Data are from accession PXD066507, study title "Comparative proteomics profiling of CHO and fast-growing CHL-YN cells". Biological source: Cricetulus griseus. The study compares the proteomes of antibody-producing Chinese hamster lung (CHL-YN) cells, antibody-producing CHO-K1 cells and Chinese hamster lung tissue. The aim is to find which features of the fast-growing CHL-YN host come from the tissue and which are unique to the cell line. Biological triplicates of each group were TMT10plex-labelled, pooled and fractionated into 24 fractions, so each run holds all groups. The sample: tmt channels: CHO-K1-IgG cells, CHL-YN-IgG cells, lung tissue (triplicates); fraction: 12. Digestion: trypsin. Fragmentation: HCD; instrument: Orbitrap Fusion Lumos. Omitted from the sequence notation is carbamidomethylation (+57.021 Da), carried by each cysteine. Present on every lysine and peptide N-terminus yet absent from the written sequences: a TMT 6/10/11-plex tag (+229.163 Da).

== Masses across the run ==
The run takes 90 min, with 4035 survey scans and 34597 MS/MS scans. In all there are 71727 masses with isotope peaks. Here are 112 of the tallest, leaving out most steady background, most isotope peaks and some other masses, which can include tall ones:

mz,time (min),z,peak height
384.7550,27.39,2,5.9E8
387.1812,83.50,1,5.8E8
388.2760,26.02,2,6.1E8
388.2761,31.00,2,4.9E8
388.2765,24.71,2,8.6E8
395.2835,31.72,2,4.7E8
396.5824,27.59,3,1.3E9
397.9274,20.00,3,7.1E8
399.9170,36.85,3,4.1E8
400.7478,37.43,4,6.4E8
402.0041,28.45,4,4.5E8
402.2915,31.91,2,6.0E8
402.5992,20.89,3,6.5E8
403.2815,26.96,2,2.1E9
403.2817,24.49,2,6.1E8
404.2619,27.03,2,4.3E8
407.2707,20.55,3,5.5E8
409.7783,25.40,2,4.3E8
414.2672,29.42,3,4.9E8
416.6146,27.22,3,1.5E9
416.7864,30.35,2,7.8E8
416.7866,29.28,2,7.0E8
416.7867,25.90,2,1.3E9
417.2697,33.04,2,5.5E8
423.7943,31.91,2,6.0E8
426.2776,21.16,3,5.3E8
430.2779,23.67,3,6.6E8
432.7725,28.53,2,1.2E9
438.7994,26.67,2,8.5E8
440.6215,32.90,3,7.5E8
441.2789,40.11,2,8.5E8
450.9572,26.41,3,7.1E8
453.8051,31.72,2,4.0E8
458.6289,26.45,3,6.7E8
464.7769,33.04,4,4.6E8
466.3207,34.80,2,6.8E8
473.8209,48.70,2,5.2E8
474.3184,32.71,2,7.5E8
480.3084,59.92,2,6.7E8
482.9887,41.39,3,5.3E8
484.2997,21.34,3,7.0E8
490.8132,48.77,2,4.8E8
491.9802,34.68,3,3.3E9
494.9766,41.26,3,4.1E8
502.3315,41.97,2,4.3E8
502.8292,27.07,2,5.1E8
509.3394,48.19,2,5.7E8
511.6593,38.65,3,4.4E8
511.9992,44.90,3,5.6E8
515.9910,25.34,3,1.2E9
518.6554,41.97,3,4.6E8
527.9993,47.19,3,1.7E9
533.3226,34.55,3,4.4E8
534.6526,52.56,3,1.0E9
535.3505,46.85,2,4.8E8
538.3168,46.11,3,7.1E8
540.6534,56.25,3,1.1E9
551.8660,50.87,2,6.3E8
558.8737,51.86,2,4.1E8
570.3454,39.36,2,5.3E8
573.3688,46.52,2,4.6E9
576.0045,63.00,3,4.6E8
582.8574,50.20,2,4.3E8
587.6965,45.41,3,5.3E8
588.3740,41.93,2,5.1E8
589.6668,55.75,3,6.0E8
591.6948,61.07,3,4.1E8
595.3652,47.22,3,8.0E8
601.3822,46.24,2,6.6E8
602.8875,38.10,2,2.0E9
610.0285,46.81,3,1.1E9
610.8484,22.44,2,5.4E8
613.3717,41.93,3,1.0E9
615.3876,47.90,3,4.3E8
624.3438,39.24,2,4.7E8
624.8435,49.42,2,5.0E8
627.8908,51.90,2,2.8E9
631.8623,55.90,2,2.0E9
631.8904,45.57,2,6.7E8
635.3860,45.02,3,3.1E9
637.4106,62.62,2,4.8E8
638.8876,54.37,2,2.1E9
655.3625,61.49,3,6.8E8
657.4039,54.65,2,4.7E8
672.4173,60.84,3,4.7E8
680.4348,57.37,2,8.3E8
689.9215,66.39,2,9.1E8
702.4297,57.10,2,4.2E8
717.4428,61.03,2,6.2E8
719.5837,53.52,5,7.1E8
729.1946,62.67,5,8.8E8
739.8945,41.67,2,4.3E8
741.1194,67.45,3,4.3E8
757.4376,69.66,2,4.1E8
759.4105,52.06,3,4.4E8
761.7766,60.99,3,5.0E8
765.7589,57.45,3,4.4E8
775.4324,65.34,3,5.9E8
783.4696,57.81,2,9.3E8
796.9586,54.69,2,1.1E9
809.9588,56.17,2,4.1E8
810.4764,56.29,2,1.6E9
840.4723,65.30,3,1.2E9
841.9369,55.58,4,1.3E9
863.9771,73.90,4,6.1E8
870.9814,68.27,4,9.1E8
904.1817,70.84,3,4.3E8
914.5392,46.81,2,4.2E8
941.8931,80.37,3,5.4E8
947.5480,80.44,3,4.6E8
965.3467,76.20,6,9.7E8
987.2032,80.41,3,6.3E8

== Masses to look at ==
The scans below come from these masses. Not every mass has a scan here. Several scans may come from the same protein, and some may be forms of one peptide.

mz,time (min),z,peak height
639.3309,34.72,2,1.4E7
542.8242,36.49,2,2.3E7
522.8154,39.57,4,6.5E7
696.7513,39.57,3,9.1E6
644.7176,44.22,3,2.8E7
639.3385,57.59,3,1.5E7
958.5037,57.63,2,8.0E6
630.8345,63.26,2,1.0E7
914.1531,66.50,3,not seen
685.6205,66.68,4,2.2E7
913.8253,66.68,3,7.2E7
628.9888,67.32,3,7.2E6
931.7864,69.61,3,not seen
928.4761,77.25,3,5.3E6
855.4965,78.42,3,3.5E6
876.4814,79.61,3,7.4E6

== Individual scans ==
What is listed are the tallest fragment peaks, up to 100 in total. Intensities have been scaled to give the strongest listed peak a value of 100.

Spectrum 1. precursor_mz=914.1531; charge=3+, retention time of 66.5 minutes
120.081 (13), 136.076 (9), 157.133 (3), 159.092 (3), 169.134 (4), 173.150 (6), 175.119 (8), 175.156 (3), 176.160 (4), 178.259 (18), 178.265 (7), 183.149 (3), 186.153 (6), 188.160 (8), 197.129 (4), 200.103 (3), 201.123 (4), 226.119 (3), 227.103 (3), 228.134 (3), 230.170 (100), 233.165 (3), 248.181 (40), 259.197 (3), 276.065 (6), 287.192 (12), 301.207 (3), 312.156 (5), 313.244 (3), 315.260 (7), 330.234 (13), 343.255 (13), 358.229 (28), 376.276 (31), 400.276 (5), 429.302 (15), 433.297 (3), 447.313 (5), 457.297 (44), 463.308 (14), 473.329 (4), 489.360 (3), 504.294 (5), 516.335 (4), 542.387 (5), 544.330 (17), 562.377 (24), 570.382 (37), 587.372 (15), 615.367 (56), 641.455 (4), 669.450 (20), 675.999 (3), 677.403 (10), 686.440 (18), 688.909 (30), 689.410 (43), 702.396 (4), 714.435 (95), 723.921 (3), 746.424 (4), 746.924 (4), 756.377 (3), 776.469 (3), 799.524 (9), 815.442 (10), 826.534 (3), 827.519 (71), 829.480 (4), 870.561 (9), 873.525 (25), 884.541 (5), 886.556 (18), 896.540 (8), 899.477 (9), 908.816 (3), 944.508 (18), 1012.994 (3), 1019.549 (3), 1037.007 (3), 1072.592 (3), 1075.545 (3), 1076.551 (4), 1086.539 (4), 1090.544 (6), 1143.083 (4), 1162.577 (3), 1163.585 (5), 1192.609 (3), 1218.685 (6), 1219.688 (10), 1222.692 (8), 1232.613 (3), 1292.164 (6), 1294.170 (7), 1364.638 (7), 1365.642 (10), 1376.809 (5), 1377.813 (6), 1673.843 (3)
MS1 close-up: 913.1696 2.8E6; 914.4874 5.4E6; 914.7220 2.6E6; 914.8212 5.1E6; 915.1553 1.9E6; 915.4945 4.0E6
Candidate sequences:
  GAVLVCDMSSN[Deamidated]FLSRPVDVSK (prob. 0.99)
Assigned peaks:
imm. F 120.08
tag ion 230.17
a1 259.20
b1 287.19
internal PVD 312.16
a2 330.23
b2 358.23
y1 376.28
a3 429.30
b3 457.30
y2 463.31
internal FLSR 504.29
a4 542.39
y3 562.38
b4 570.38
a5 641.46
b5 669.45
y4 677.40
y10++ 688.91
y10++ 13C 689.41
y11++ 746.42
y11++ 13C 746.92
y5 776.47
b6 829.48
y6 873.53
b7 944.51
b8 1075.55
b8 13C 1076.55
b9 1162.58
b11 1364.64
b11 13C 1365.64
y10 1376.81
y10 13C 1377.81

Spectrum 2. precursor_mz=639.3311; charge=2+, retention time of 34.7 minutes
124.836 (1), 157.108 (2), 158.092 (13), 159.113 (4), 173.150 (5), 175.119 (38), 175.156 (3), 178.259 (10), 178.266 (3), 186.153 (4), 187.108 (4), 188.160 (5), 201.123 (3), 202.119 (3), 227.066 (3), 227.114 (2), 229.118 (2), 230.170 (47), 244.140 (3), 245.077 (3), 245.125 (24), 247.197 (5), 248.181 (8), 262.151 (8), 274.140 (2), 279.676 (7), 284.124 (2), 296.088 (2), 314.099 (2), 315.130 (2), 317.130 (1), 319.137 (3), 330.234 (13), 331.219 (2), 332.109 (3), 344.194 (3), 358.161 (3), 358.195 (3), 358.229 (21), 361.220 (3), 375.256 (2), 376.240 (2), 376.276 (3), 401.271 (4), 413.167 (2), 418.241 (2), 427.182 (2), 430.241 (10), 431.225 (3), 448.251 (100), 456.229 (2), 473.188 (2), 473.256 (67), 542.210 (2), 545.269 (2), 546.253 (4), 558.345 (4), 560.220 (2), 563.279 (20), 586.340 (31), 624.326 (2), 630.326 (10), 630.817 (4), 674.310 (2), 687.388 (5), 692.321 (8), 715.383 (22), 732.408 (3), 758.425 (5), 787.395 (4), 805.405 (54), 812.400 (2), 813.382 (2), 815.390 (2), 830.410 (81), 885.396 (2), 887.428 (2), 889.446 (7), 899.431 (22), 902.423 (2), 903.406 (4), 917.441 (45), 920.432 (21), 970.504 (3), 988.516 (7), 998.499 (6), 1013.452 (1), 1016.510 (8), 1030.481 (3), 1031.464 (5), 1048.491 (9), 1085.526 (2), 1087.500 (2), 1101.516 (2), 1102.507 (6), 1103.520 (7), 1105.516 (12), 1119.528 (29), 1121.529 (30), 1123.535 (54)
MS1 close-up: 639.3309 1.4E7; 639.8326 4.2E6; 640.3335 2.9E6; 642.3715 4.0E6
Candidate sequences:
  QDIEDSVSR (prob. 0.99)
Assigned peaks:
y1-H2O 157.11
y1-NH3 158.09
internal SV-CO 159.11
y1 175.12
internal SV 187.11
internal DI-CO 201.12
internal ED-H2O 227.07
internal DI 229.12
tag ion 230.17
y2-H2O 244.14
internal ED 245.08
y2-NH3 245.13
y2 262.15
internal SVS 274.14
internal EDS-H2O 314.10
a1 330.23
internal EDS 332.11
y3-NH3 344.19
internal DIE 358.16
b1 358.23
y3 361.22
y4-H2O 430.24
y4-NH3 431.23
y4 448.25
b2-NH3 456.23
internal DIED 473.19
b2 473.26
y5-H2O 545.27
y5-NH3 546.25
a3 558.35
y5 563.28
b3 586.34
precursor-H2O++ 630.33
precursor-NH3++ 630.82
y6-H2O 674.31
a4 687.39
y6 692.32
b4 715.38
y7-H2O 787.40
y7 805.41
b5-H2O 812.40
b5-NH3 813.38
b5 830.41
a6 889.45
b6-H2O 899.43
y8-H2O 902.42
y8-NH3 903.41
b6 917.44
y8 920.43
a7 988.52
b7-H2O 998.50
b7 1016.51
b8-H2O 1085.53

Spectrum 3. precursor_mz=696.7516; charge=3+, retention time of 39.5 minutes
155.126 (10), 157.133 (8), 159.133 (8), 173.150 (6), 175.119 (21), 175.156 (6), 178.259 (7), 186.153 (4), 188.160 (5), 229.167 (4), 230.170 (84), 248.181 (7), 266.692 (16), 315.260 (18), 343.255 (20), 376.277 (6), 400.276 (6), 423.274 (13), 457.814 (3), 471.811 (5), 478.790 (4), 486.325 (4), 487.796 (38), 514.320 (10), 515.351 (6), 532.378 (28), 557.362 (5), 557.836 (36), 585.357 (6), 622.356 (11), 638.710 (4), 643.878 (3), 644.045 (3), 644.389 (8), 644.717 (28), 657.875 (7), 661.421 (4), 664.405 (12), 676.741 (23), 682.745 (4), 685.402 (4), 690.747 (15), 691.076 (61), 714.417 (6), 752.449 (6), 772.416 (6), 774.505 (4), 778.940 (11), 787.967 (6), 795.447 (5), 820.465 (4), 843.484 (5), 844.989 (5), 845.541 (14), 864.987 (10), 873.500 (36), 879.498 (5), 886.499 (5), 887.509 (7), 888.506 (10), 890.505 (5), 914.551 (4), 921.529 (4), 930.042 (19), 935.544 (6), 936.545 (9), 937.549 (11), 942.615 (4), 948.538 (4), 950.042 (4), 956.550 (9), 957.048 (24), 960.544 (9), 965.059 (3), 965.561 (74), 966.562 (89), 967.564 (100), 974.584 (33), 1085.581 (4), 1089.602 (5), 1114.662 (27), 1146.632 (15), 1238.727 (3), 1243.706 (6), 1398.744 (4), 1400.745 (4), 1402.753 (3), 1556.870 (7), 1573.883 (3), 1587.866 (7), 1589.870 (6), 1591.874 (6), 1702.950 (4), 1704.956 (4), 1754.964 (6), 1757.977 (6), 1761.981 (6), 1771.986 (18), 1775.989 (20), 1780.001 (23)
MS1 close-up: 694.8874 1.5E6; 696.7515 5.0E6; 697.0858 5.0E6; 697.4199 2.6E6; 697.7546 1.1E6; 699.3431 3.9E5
Candidate sequences:
  IGNAKGDEALEKR (prob. 0.99)
Assigned peaks:
y1 175.12
tag ion 230.17
y2++ 266.69
a1 315.26
b1 343.26
b2 400.28
y5++ 423.27
b5++ 471.81
y6-H2O++ 478.79
a3 486.33
y6++ 487.80
b3 514.32
y2-NH3 515.35
y2 532.38
a4 557.36
b7++ 557.84
b4 585.36
b8++ 622.36
y3-NH3 644.39
b9++ 657.88
y3 661.42
precursor-H2O+++ 690.75
precursor-NH3+++ 691.08
b10++ 714.42
y9++ 752.45
y4 774.51
b11++ 778.94
y10++ 787.97
y11++ 844.99
y5 845.54
y12-NH3++ 864.99
y12++ 873.50
b5 942.62
y6 974.58
y7 1089.60
b7 1114.66
y8 1146.63
b8 1243.71
b11 1556.87

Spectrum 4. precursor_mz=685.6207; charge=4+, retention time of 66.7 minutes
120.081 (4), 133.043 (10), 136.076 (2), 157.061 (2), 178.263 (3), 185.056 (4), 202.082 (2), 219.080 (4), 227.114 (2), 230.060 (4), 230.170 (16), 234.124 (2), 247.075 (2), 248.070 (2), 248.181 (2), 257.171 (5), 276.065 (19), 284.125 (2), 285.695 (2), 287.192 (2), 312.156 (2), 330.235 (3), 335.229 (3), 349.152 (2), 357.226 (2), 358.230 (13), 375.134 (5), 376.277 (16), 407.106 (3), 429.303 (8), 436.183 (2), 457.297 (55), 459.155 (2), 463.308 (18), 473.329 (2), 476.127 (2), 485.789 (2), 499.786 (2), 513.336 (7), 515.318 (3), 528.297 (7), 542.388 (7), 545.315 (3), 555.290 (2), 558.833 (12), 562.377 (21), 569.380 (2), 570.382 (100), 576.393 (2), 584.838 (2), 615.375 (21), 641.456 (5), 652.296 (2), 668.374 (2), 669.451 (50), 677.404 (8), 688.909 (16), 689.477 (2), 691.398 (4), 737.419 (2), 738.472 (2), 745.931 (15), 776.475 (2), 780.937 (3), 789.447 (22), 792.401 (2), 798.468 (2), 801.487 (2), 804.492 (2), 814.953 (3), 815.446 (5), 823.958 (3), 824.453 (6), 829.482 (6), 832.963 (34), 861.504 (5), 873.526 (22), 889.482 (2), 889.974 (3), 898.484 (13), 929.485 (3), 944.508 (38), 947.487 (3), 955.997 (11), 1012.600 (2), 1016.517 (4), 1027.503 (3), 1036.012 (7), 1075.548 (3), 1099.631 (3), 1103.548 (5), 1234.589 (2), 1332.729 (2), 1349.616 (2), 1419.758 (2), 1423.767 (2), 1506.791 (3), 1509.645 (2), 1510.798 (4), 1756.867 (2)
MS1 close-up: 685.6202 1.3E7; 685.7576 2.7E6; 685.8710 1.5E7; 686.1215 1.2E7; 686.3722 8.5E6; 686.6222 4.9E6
Against scan 1, the neutral mass is about 0.98 Da lighter. The peaks in common include that scan's b8, y1, y2, y3, y4, y5, y6 and y10++. Moved by the same mass, divided by the ion's charge: scan 1's y11++ to 745.93.
Candidate sequences:
  GAVLVCDMSSNFLSRPVDVSK (prob. 0.99)
Assigned peaks:
imm. F 120.08
imm. C(cam) 133.04
internal SN 202.08
internal MS 219.08
tag ion 230.17
internal DM 247.08
internal CD-CO 248.07
internal CD 276.07
b1 287.19
internal PVD 312.16
a2 330.24
internal SNF 349.15
internal LSR 357.23
b2 358.23
internal VCD 375.13
y1 376.28
internal CDM 407.11
a3 429.30
internal SSNF 436.18
b3 457.30
y2 463.31
y7++ 515.32
a4 542.39
y8++ 558.83
y3 562.38
b4 570.38
y9++ 615.38
a5 641.46
b5 669.45
y4 677.40
y10++ 688.91
y11-NH3++ 737.42
y11++ 745.93
y5 776.48
y12-NH3++ 780.94
y12++ 789.45
a6 801.49
y13-H2O++ 823.96
y13-NH3++ 824.45
b6 829.48
y13++ 832.96
y6 873.53
y14-H2O++ 889.48
y14-NH3++ 889.97
y14++ 898.48
b7 944.51
y15-NH3++ 947.49
y15++ 956.00
y7-NH3 1012.60
y16-NH3++ 1027.50
y16++ 1036.01
b8 1075.55
y8-NH3 1099.63

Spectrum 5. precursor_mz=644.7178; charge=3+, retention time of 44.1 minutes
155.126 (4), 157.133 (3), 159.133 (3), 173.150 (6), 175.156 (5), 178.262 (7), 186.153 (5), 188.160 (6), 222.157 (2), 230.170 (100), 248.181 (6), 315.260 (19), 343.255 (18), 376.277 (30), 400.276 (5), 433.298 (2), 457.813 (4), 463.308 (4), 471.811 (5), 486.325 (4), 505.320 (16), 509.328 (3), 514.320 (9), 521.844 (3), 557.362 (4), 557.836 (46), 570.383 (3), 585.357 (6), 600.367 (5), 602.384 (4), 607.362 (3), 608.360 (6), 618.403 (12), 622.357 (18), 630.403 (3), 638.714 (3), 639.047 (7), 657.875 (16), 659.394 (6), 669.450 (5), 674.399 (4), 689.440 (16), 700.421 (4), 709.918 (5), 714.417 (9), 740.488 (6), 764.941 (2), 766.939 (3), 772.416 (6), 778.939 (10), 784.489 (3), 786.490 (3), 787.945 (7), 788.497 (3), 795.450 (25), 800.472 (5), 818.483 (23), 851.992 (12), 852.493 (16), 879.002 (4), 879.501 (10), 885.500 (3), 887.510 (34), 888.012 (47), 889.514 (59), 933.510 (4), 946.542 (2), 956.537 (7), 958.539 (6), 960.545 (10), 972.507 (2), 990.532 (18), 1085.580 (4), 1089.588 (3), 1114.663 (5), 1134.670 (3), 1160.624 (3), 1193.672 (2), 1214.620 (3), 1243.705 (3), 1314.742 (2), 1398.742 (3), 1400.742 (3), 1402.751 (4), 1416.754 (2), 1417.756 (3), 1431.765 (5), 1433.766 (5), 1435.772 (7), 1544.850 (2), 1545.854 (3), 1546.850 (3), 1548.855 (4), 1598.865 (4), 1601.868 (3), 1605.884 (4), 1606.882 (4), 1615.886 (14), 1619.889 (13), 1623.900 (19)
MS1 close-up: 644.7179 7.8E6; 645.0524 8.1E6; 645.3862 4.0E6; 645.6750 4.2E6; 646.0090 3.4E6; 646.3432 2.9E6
Relative to scan 3, this peptide measures about 156.10 Da lighter. The peaks in common include scan 3's b5++, b7, b7++, b8, b8++, b9++, b10++ and b11++. Shifted by that mass: that scan's y2 to 376.28 (y1 here), y3 to 505.32 (y2 here), y4 to 618.40 (y3 here), y5 to 689.44 (y4 here), y6 to 818.48 (y5 here).
Candidate sequences:
  IGNAKGDEALEK (prob. 0.99)
Assigned peaks:
tag ion 230.17
a1 315.26
b1 343.26
y1 376.28
b2 400.28
b5++ 471.81
a3 486.33
y2 505.32
b3 514.32
a4 557.36
b7++ 557.84
b4 585.36
internal GNAK 600.37
y3 618.40
b8++ 622.36
precursor-H2O+++ 638.71
precursor-NH3+++ 639.05
b9++ 657.88
y8++ 674.40
y4 689.44
y9++ 709.92
b10++ 714.42
y10++ 766.94
b11++ 778.94
y11++ 795.45
y5-H2O 800.47
y5 818.48
y6 933.51
y7 990.53
b7 1114.66
b8 1243.71
b9 1314.74

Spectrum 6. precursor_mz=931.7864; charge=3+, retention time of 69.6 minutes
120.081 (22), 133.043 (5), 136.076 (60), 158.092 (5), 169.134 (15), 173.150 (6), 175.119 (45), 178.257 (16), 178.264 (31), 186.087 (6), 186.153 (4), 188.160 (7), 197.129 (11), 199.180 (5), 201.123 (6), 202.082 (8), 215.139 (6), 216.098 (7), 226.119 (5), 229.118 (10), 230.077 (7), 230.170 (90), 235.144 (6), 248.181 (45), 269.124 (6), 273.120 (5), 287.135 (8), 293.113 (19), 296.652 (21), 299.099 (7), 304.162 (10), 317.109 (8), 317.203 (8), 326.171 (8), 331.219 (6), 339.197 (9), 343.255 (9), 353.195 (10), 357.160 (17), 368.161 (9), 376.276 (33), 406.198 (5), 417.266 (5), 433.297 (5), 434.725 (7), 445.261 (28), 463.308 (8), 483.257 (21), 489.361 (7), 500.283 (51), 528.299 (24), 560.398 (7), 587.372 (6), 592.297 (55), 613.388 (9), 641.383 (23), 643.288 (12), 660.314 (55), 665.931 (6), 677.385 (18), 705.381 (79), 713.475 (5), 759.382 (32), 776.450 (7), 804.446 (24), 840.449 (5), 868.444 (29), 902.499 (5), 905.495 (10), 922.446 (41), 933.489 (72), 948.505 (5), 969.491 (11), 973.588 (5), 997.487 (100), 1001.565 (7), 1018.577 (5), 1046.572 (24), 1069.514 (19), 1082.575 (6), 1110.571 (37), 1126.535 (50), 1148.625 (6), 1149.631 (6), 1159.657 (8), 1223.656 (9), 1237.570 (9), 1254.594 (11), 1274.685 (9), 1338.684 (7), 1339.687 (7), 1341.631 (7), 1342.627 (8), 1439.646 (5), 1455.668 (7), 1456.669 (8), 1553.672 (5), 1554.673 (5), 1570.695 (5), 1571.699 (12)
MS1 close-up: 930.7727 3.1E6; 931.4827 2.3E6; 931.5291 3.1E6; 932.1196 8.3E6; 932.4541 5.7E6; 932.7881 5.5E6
Candidate sequences:
  SQM[Oxidation]IYEIIDNSQGFYVCPVER (prob. 0.99)
Assigned peaks:
imm. F 120.08
imm. C(cam) 133.04
imm. Y 136.08
y1-NH3 158.09
internal PV-CO 169.13
y1 175.12
internal QG 186.09
internal PV 197.13
internal ID-CO 201.12
internal NS 202.08
internal SQ 216.10
internal ID 229.12
internal DN 230.08
tag ion 230.17
internal SQG 273.12
y2-NH3 287.14
internal YE 293.11
internal DNS-H2O 299.10
y2 304.16
internal DNS 317.11
b1 317.20
internal PVE 326.17
internal VCP 357.16
internal GFY 368.16
internal IYE 406.20
a2 417.27
b2 445.26
y4-NH3 483.26
y4 500.28
b3-CH4SO 528.30
b3 592.30
b4-CH4SO 641.38
y5-NH3 643.29
y5 660.31
a4 677.39
b4 705.38
y6 759.38
b5-CH4SO 804.45
a5 840.45
b5 868.44
y7 922.45
b6-CH4SO 933.49
a6 969.49
b6 997.49
b7-CH4SO 1046.57
y8 1069.51
a7 1082.58
b7 1110.57
y9 1126.54
b8-CH4SO 1159.66
b8 1223.66
y10-NH3 1237.57
y10 1254.59
b9-CH4SO 1274.69
b9 1338.68
b9 13C 1339.69
y11 1341.63
y11 13C 1342.63
y12 1455.67
y12 13C 1456.67
y13-NH3 1553.67
y13-NH3 13C 1554.67
y13 1570.70

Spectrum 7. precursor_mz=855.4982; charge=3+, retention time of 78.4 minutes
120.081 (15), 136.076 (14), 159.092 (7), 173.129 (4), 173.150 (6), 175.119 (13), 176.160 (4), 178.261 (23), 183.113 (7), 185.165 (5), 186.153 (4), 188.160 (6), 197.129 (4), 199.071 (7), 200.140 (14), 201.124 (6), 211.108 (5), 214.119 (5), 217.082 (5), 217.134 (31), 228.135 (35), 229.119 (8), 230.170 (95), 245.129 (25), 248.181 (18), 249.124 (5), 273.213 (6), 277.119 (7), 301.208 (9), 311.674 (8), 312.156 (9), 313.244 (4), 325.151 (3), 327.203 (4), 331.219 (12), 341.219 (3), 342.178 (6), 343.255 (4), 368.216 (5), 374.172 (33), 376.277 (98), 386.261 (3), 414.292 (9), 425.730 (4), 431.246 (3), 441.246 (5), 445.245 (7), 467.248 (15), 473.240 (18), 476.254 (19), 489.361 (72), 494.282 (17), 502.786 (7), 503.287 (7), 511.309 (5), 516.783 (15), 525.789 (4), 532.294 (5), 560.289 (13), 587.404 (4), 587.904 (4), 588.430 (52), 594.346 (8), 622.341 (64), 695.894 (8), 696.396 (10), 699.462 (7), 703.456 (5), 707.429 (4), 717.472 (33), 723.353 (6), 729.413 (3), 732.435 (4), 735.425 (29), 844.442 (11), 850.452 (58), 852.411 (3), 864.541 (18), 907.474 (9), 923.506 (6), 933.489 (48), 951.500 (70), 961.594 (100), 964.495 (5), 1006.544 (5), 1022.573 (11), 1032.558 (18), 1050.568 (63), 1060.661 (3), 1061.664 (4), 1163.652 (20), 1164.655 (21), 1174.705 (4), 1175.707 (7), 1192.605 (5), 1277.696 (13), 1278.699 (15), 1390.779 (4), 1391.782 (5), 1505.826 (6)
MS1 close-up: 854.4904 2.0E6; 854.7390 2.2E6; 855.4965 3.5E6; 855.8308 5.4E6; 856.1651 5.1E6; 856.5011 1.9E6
Candidate sequences:
  TYQIDTVINLNVPFEVIK (prob. 0.99)
Assigned peaks:
imm. F 120.08
imm. Y 136.08
internal TV-CO 173.13
internal TV-H2O 183.11
internal VP 197.13
internal DT-H2O 199.07
internal IN-CO 200.14
internal TV 201.12
internal NV 214.12
internal DT 217.08
internal PF-CO 217.13
internal IN 228.14
internal ID 229.12
tag ion 230.17
internal PF 245.13
internal FE-CO 249.12
internal FE 277.12
internal VIN 327.20
b1 331.22
internal INL 341.22
internal NLN 342.18
internal PFE 374.17
y1 376.28
internal NLNV 441.25
internal VPFE 473.24
y2 489.36
b2 494.28
y3 588.43
a3 594.35
b3 622.34
y4-H2O 699.46
a4 707.43
y4 717.47
b4 735.43
b5 850.45
y5 864.54
a6 923.51
b6-H2O 933.49
b6 951.50
y6 961.59
a7 1022.57
b7-H2O 1032.56
b7 1050.57
y7 1060.66
y7 13C 1061.66
b8 1163.65
b8 13C 1164.66
y8 1174.71
b9 1277.70
b9 13C 1278.70
b10 1390.78
b10 13C 1391.78

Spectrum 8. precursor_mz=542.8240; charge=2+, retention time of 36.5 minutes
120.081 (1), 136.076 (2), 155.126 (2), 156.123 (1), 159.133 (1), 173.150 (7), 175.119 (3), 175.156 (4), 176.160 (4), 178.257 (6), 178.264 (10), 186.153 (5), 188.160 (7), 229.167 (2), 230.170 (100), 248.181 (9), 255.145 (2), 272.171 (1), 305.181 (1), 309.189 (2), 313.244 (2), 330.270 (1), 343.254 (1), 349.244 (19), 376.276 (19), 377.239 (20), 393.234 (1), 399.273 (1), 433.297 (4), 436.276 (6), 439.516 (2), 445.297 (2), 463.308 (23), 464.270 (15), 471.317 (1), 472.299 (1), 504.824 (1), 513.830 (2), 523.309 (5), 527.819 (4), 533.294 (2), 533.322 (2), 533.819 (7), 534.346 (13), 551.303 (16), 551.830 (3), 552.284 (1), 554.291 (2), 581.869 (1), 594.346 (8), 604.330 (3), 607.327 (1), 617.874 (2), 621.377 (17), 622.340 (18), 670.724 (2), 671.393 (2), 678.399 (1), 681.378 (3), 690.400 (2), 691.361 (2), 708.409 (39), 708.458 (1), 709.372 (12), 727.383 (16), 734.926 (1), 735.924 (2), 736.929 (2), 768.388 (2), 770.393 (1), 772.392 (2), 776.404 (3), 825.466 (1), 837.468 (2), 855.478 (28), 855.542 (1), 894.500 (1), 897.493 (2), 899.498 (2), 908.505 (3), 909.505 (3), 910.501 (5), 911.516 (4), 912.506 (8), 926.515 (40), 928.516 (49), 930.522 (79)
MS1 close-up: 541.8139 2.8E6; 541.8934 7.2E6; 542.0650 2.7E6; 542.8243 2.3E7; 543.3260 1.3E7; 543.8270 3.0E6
Candidate sequences: none found

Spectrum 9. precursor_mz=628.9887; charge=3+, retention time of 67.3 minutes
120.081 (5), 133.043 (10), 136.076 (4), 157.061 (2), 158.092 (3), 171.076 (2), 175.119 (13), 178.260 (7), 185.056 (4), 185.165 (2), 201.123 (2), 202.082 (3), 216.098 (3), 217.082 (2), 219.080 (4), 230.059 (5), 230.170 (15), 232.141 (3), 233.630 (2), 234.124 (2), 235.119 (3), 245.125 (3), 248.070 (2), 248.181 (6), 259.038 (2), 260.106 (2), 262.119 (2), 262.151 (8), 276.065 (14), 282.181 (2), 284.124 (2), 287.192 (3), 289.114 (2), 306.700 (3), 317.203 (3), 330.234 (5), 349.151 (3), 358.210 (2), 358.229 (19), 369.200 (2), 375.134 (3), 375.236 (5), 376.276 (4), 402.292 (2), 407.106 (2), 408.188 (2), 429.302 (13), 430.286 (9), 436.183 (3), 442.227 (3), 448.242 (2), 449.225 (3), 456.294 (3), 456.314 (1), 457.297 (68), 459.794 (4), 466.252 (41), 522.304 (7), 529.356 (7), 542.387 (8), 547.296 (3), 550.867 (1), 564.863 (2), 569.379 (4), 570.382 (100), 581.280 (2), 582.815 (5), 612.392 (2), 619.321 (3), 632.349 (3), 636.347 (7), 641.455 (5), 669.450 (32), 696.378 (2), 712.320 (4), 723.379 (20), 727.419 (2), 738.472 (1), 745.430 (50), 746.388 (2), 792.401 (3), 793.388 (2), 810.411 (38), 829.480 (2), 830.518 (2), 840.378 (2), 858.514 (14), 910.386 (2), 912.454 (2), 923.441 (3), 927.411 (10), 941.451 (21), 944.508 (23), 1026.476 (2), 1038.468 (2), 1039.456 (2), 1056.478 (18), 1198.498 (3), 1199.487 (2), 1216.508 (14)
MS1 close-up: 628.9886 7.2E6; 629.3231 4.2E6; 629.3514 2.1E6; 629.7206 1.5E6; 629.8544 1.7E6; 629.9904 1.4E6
Against scan 4, the neutral mass is about 854.51 Da lighter. Shared peaks include that scan's b1, b2, b3, b4, b5, b6 and b7.
Candidate sequences:
  GAVLVCDMSSNFLSR (prob. 0.99)
Assigned peaks:
imm. F 120.08
imm. C(cam) 133.04
y1-NH3 158.09
y1 175.12
internal LS 201.12
internal SN 202.08
internal MS 219.08
tag ion 230.17
internal NF-CO 234.12
y2-NH3 245.13
internal CD-CO 248.07
internal VC 260.11
internal NF 262.12
y2 262.15
internal CD 276.07
b1 287.19
internal SSN 289.11
a2 330.23
internal SNF 349.15
y3-NH3 358.21
b2 358.23
internal VCD 375.13
y3 375.24
internal CDM 407.11
a3 429.30
internal SSNF 436.18
b3 457.30
y4 522.30
a4 542.39
b4 570.38
y5-NH3 619.32
y5 636.35
a5 641.46
b5 669.45
y6 723.38
y7-H2O 792.40
y7-NH3 793.39
y7 810.41
b6 829.48
y8-H2O 923.44
y8 941.45
b7 944.51
y9-H2O 1038.47
y9-NH3 1039.46
y9 1056.48
y10-H2O 1198.50
y10-NH3 1199.49
y10 1216.51

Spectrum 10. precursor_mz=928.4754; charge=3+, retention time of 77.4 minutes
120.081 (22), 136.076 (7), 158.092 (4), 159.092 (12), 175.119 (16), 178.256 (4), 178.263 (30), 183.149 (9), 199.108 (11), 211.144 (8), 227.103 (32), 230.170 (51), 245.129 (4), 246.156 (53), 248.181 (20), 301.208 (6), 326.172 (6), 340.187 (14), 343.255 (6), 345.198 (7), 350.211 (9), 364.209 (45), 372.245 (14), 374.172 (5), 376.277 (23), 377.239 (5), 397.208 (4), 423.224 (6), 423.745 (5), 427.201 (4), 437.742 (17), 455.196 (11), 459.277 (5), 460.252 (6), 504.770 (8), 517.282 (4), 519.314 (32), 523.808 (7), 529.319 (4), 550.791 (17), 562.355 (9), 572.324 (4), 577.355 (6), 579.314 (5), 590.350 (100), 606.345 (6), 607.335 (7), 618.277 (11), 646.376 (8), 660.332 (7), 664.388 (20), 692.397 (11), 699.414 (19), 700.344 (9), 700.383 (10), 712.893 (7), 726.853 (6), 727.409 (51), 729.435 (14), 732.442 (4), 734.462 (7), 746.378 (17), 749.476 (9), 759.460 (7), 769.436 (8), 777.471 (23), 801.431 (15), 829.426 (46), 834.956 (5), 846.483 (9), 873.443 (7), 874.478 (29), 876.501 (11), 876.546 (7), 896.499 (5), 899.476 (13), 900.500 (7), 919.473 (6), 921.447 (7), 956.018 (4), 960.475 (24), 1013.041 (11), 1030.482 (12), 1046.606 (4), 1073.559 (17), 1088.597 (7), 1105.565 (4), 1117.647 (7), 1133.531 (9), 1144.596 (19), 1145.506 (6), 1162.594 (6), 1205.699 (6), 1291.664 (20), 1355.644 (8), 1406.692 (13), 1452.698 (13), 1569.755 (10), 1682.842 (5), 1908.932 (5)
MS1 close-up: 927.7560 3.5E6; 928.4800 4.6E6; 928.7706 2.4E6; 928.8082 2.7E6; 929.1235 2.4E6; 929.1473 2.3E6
Candidate sequences:
  AAFAHFPELYDFALSNVAEVDAR as its M+1 isotope (prob. 0.99)
Assigned peaks:
imm. F 120.08
imm. Y 136.08
y1-NH3 158.09
y1 175.12
internal PE-CO 199.11
internal PE 227.10
tag ion 230.17
internal FP 245.13
y2 246.16
b1 301.21
internal PEL 340.19
b5++ 364.21
b2 372.25
internal FPE 374.17
b6++ 437.74
y4 460.25
b3 519.31
b8++ 550.79
a4 562.36
b4 590.35
b9++ 607.34
internal PELYD 618.28
y6 660.33
a5 699.41
b5 727.41
b11++ 746.38
a6 846.48
y8 873.44
b6 874.48
y9 960.48
y10 1073.56
y11 1144.60
y12 1291.66
y13 1406.69
y14 1569.76
y15 1682.84
y17 1908.93

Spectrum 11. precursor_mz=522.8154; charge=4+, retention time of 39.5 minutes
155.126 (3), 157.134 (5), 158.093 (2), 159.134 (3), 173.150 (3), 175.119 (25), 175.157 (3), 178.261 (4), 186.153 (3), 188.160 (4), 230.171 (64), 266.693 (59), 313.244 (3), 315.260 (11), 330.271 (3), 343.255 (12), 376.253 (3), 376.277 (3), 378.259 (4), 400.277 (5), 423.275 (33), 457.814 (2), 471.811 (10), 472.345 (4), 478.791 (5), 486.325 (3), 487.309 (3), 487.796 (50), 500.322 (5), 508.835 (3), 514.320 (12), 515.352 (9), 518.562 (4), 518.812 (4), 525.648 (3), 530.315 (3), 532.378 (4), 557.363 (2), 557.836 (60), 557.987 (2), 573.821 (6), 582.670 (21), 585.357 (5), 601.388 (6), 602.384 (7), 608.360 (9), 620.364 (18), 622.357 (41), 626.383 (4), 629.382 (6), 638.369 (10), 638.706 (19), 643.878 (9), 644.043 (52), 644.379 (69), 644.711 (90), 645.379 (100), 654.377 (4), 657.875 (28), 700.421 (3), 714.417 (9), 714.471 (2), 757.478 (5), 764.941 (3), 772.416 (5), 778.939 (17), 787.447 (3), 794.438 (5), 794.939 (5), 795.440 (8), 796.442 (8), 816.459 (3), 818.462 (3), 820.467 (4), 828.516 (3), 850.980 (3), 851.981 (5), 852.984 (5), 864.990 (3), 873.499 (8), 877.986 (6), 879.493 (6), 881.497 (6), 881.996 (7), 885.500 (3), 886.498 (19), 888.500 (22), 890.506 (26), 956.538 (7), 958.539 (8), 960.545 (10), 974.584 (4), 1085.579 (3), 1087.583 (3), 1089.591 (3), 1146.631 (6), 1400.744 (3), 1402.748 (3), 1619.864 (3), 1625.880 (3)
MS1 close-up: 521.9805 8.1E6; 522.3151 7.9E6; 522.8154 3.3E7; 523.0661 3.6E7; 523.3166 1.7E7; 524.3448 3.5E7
The same neutral mass as scan 3, in a different charge state and at about the same time. Recurring here: that scan's y1, y2, y2++, y5++, y6, y6++, y8 and y12++.
Candidate sequences:
  IGNAKGDEALEKR (prob. 0.99)
Assigned peaks:
y1-NH3 158.09
y1 175.12
tag ion 230.17
y2++ 266.69
a1 315.26
b1 343.26
b2 400.28
y5++ 423.28
b5++ 471.81
y6-H2O++ 478.79
a3 486.33
internal EK 487.31
y6++ 487.80
b6++ 500.32
b3 514.32
y2-NH3 515.35
precursor-NH3++++ 518.56
precursor-NH3++++ 13C 518.81
y10+++ 525.65
internal KGD 530.32
y2 532.38
a4 557.36
b7++ 557.84
y8++ 573.82
y12+++ 582.67
b4 585.36
b8++ 622.36
b9++ 657.88
b10++ 714.42
y4-NH3 757.48
b11++ 778.94
y5-NH3 828.52
y12-NH3++ 864.99
y12++ 873.50
y6 974.58
y8 1146.63

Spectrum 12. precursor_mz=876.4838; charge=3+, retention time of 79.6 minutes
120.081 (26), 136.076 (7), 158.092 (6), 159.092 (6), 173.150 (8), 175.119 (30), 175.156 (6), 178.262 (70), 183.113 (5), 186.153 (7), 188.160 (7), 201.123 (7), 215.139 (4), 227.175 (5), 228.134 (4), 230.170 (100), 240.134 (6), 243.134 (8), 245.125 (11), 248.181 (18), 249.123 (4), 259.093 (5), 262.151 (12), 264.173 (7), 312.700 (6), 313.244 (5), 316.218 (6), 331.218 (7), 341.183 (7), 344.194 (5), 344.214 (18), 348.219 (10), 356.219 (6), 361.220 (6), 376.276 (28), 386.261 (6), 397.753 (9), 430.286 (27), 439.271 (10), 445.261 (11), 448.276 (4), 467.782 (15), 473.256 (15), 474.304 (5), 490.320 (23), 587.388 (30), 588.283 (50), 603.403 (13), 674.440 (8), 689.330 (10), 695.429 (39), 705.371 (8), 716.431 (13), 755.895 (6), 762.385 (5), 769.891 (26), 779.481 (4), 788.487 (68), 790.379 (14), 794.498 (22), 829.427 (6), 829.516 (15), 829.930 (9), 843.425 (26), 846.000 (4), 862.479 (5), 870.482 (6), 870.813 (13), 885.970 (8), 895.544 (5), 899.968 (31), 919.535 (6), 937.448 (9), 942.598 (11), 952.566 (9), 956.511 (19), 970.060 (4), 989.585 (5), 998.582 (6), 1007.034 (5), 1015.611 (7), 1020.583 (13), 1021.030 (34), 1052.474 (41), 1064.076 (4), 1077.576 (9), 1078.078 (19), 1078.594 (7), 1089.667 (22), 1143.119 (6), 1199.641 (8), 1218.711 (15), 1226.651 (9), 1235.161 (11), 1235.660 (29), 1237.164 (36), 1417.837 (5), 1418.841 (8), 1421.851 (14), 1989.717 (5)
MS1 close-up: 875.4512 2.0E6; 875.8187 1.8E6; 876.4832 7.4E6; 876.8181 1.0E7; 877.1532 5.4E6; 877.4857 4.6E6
Candidate sequences:
  NEDTTFDKEFLLELLVSR (prob. 0.99)
Assigned peaks:
imm. F 120.08
y1-NH3 158.09
y1 175.12
internal LE-CO 215.14
internal LL 227.18
tag ion 230.17
internal LE 243.13
y2-NH3 245.13
internal TF 249.12
y2 262.15
a1 316.22
y3-NH3 344.19
b1 344.21
internal LLE 356.22
y3 361.22
a2 445.26
b2 473.26
y4 474.30
y5 587.39
b3 588.28
b4 689.33
b8++ 705.37
y6 716.43
a5 762.39
b9++ 769.89
y11-H2O++ 779.48
y11++ 788.49
b5 790.38
y7 829.52
b10++ 843.43
y12++ 846.00
precursor-H2O+++ 870.48
precursor-NH3+++ 870.81
b11++ 899.97
y13++ 919.54
b6 937.45
y8 942.60
b12++ 956.51
y14++ 970.06
y15++ 1020.58
b13++ 1021.03
b7 1052.47
b14++ 1077.58
b14++ 13C 1078.08
y9 1089.67
y10 1218.71
Likely co-fragmented peptide: TVPPAVTGVTFLSGGQSEEEASINLNAINK (4+, m/z 876.23): y1 376.28, b2 430.29, y2 490.32, y3 603.40, y4 674.44, b5 695.43, b6 794.50, b7 895.54, b8 952.57, y7 1015.61

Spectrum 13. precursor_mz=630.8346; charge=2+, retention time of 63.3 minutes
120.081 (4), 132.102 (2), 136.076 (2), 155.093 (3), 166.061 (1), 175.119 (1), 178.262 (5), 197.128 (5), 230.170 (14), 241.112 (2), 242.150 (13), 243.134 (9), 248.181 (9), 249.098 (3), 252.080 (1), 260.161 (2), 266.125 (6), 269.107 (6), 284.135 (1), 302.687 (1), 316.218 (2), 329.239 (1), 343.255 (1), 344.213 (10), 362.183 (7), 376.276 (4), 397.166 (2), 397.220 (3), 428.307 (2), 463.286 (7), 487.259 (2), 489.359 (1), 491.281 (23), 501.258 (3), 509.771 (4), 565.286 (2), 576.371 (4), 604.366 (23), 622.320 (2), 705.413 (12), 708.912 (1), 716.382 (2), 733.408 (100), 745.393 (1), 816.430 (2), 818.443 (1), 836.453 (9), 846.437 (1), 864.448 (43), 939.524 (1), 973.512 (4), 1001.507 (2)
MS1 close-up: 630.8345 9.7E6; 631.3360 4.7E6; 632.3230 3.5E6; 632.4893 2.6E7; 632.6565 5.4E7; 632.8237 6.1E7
Candidate sequences:
  NFLEMHQL (prob. 0.99)
Assigned peaks:
imm. F 120.08
y1 132.10
tag ion 230.17
internal MH-CO 241.11
y2-H2O 242.15
y2-NH3 243.13
y2 260.16
internal HQ 266.13
internal MH 269.11
a1 316.22
b1 344.21
internal MHQ 397.17
y3 397.22
a2 463.29
b2 491.28
b6++ 501.26
b7++ 565.29
a3 576.37
b3 604.37
precursor-NH3++ 622.32
a4 705.41
b4-NH3 716.38
b4 733.41
a5 836.45
b5-H2O 846.44
b5 864.45
a6 973.51
b6 1001.51

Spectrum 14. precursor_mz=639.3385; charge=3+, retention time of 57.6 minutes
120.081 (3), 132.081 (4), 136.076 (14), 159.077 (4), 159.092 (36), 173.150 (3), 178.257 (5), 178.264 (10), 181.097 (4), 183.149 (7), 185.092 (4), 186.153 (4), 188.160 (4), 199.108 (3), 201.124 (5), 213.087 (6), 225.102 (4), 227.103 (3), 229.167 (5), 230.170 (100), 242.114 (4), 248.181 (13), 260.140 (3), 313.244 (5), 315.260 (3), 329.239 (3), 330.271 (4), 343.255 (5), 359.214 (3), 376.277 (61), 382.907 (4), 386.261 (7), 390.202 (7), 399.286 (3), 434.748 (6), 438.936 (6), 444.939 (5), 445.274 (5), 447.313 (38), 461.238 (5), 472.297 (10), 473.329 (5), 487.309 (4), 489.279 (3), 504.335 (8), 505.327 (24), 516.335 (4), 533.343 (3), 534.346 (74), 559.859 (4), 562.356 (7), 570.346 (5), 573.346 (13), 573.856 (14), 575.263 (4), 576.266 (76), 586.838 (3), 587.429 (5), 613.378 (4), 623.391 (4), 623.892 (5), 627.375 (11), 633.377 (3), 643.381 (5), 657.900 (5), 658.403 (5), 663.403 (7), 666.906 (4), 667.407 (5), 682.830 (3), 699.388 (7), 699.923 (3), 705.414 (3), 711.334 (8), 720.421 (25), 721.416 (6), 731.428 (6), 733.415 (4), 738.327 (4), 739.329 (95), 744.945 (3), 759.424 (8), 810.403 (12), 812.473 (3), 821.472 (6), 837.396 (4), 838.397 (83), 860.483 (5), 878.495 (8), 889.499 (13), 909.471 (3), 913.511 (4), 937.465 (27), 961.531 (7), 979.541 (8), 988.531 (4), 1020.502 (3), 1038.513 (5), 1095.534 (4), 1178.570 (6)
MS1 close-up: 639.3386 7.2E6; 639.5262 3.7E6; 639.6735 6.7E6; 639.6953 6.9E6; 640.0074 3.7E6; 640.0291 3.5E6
Candidate sequences:
  CADYVVTGTWSAK (prob. 0.99)
Assigned peaks:
imm. Y 136.08
internal TG 159.08
imm. W 159.09
internal VT 201.12
tag ion 230.17
y1 376.28
b1 390.20
y2 447.31
b2 461.24
y3-H2O 516.34
y3 534.35
b3 576.27
a4 711.33
y4 720.42
b4 739.33
a5 810.40
y5 821.47
b5 838.40
y6-H2O 860.48
y6 878.50
a6 909.47
b6 937.47
y7-H2O 961.53
y7 979.54
b7-H2O 1020.50
b7 1038.51
b8 1095.53
b9-H2O 1178.57
Likely co-fragmented peptide: IETWHKPDLGTQENVHKLEPETWK (6+, m/z 639.53): b2 472.30, y2 562.36, b3 573.35, y3 663.40, b4 759.42, y5 889.50

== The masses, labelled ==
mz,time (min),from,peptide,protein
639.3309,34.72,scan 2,QDIEDSVSR,Aqr
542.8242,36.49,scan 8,unknown,-
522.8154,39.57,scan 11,IGNAKGDEALEKR,Psat1
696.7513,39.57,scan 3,IGNAKGDEALEKR,Psat1
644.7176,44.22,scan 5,IGNAKGDEALEK,Psat1
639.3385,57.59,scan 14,CADYVVTGTWSAK,Psat1
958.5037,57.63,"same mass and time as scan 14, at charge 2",CADYVVTGTWSAK,Psat1
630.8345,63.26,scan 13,NFLEMHQL,Psat1
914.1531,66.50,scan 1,GAVLVCDMSSN[Deamidated]FLSRPVDVSK,Psat1
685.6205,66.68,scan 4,GAVLVCDMSSNFLSRPVDVSK,Psat1
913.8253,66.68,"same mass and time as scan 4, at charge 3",GAVLVCDMSSNFLSRPVDVSK,Psat1
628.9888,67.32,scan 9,GAVLVCDMSSNFLSR,Psat1
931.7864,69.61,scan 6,SQM[Oxidation]IYEIIDNSQGFYVCPVER,Psat1
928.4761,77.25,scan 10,AAFAHFPELYDFALSNVAEVDAR as its M+1 isotope,Aqr
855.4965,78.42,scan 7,TYQIDTVINLNVPFEVIK,Ak3
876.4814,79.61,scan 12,NEDTTFDKEFLLELLVSR,Aqr

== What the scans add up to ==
- Scans 1, 3, 4, 5, 6, 9, 11, 13 and 14: 7 peptides of Phosphoserine aminotransferase (Psat1, A0A8C2QFJ2). These scans cover residues 98-110, 170-190, 275-295, 307-319 and 363-370 of its 370 residues.
- Scans 2, 10 and 12: 3 peptides of RNA helicase aquarius (Aqr, A0A8C2MRH8). These scans cover residues 340-362, 393-410 and 483-491 of its 1484 residues.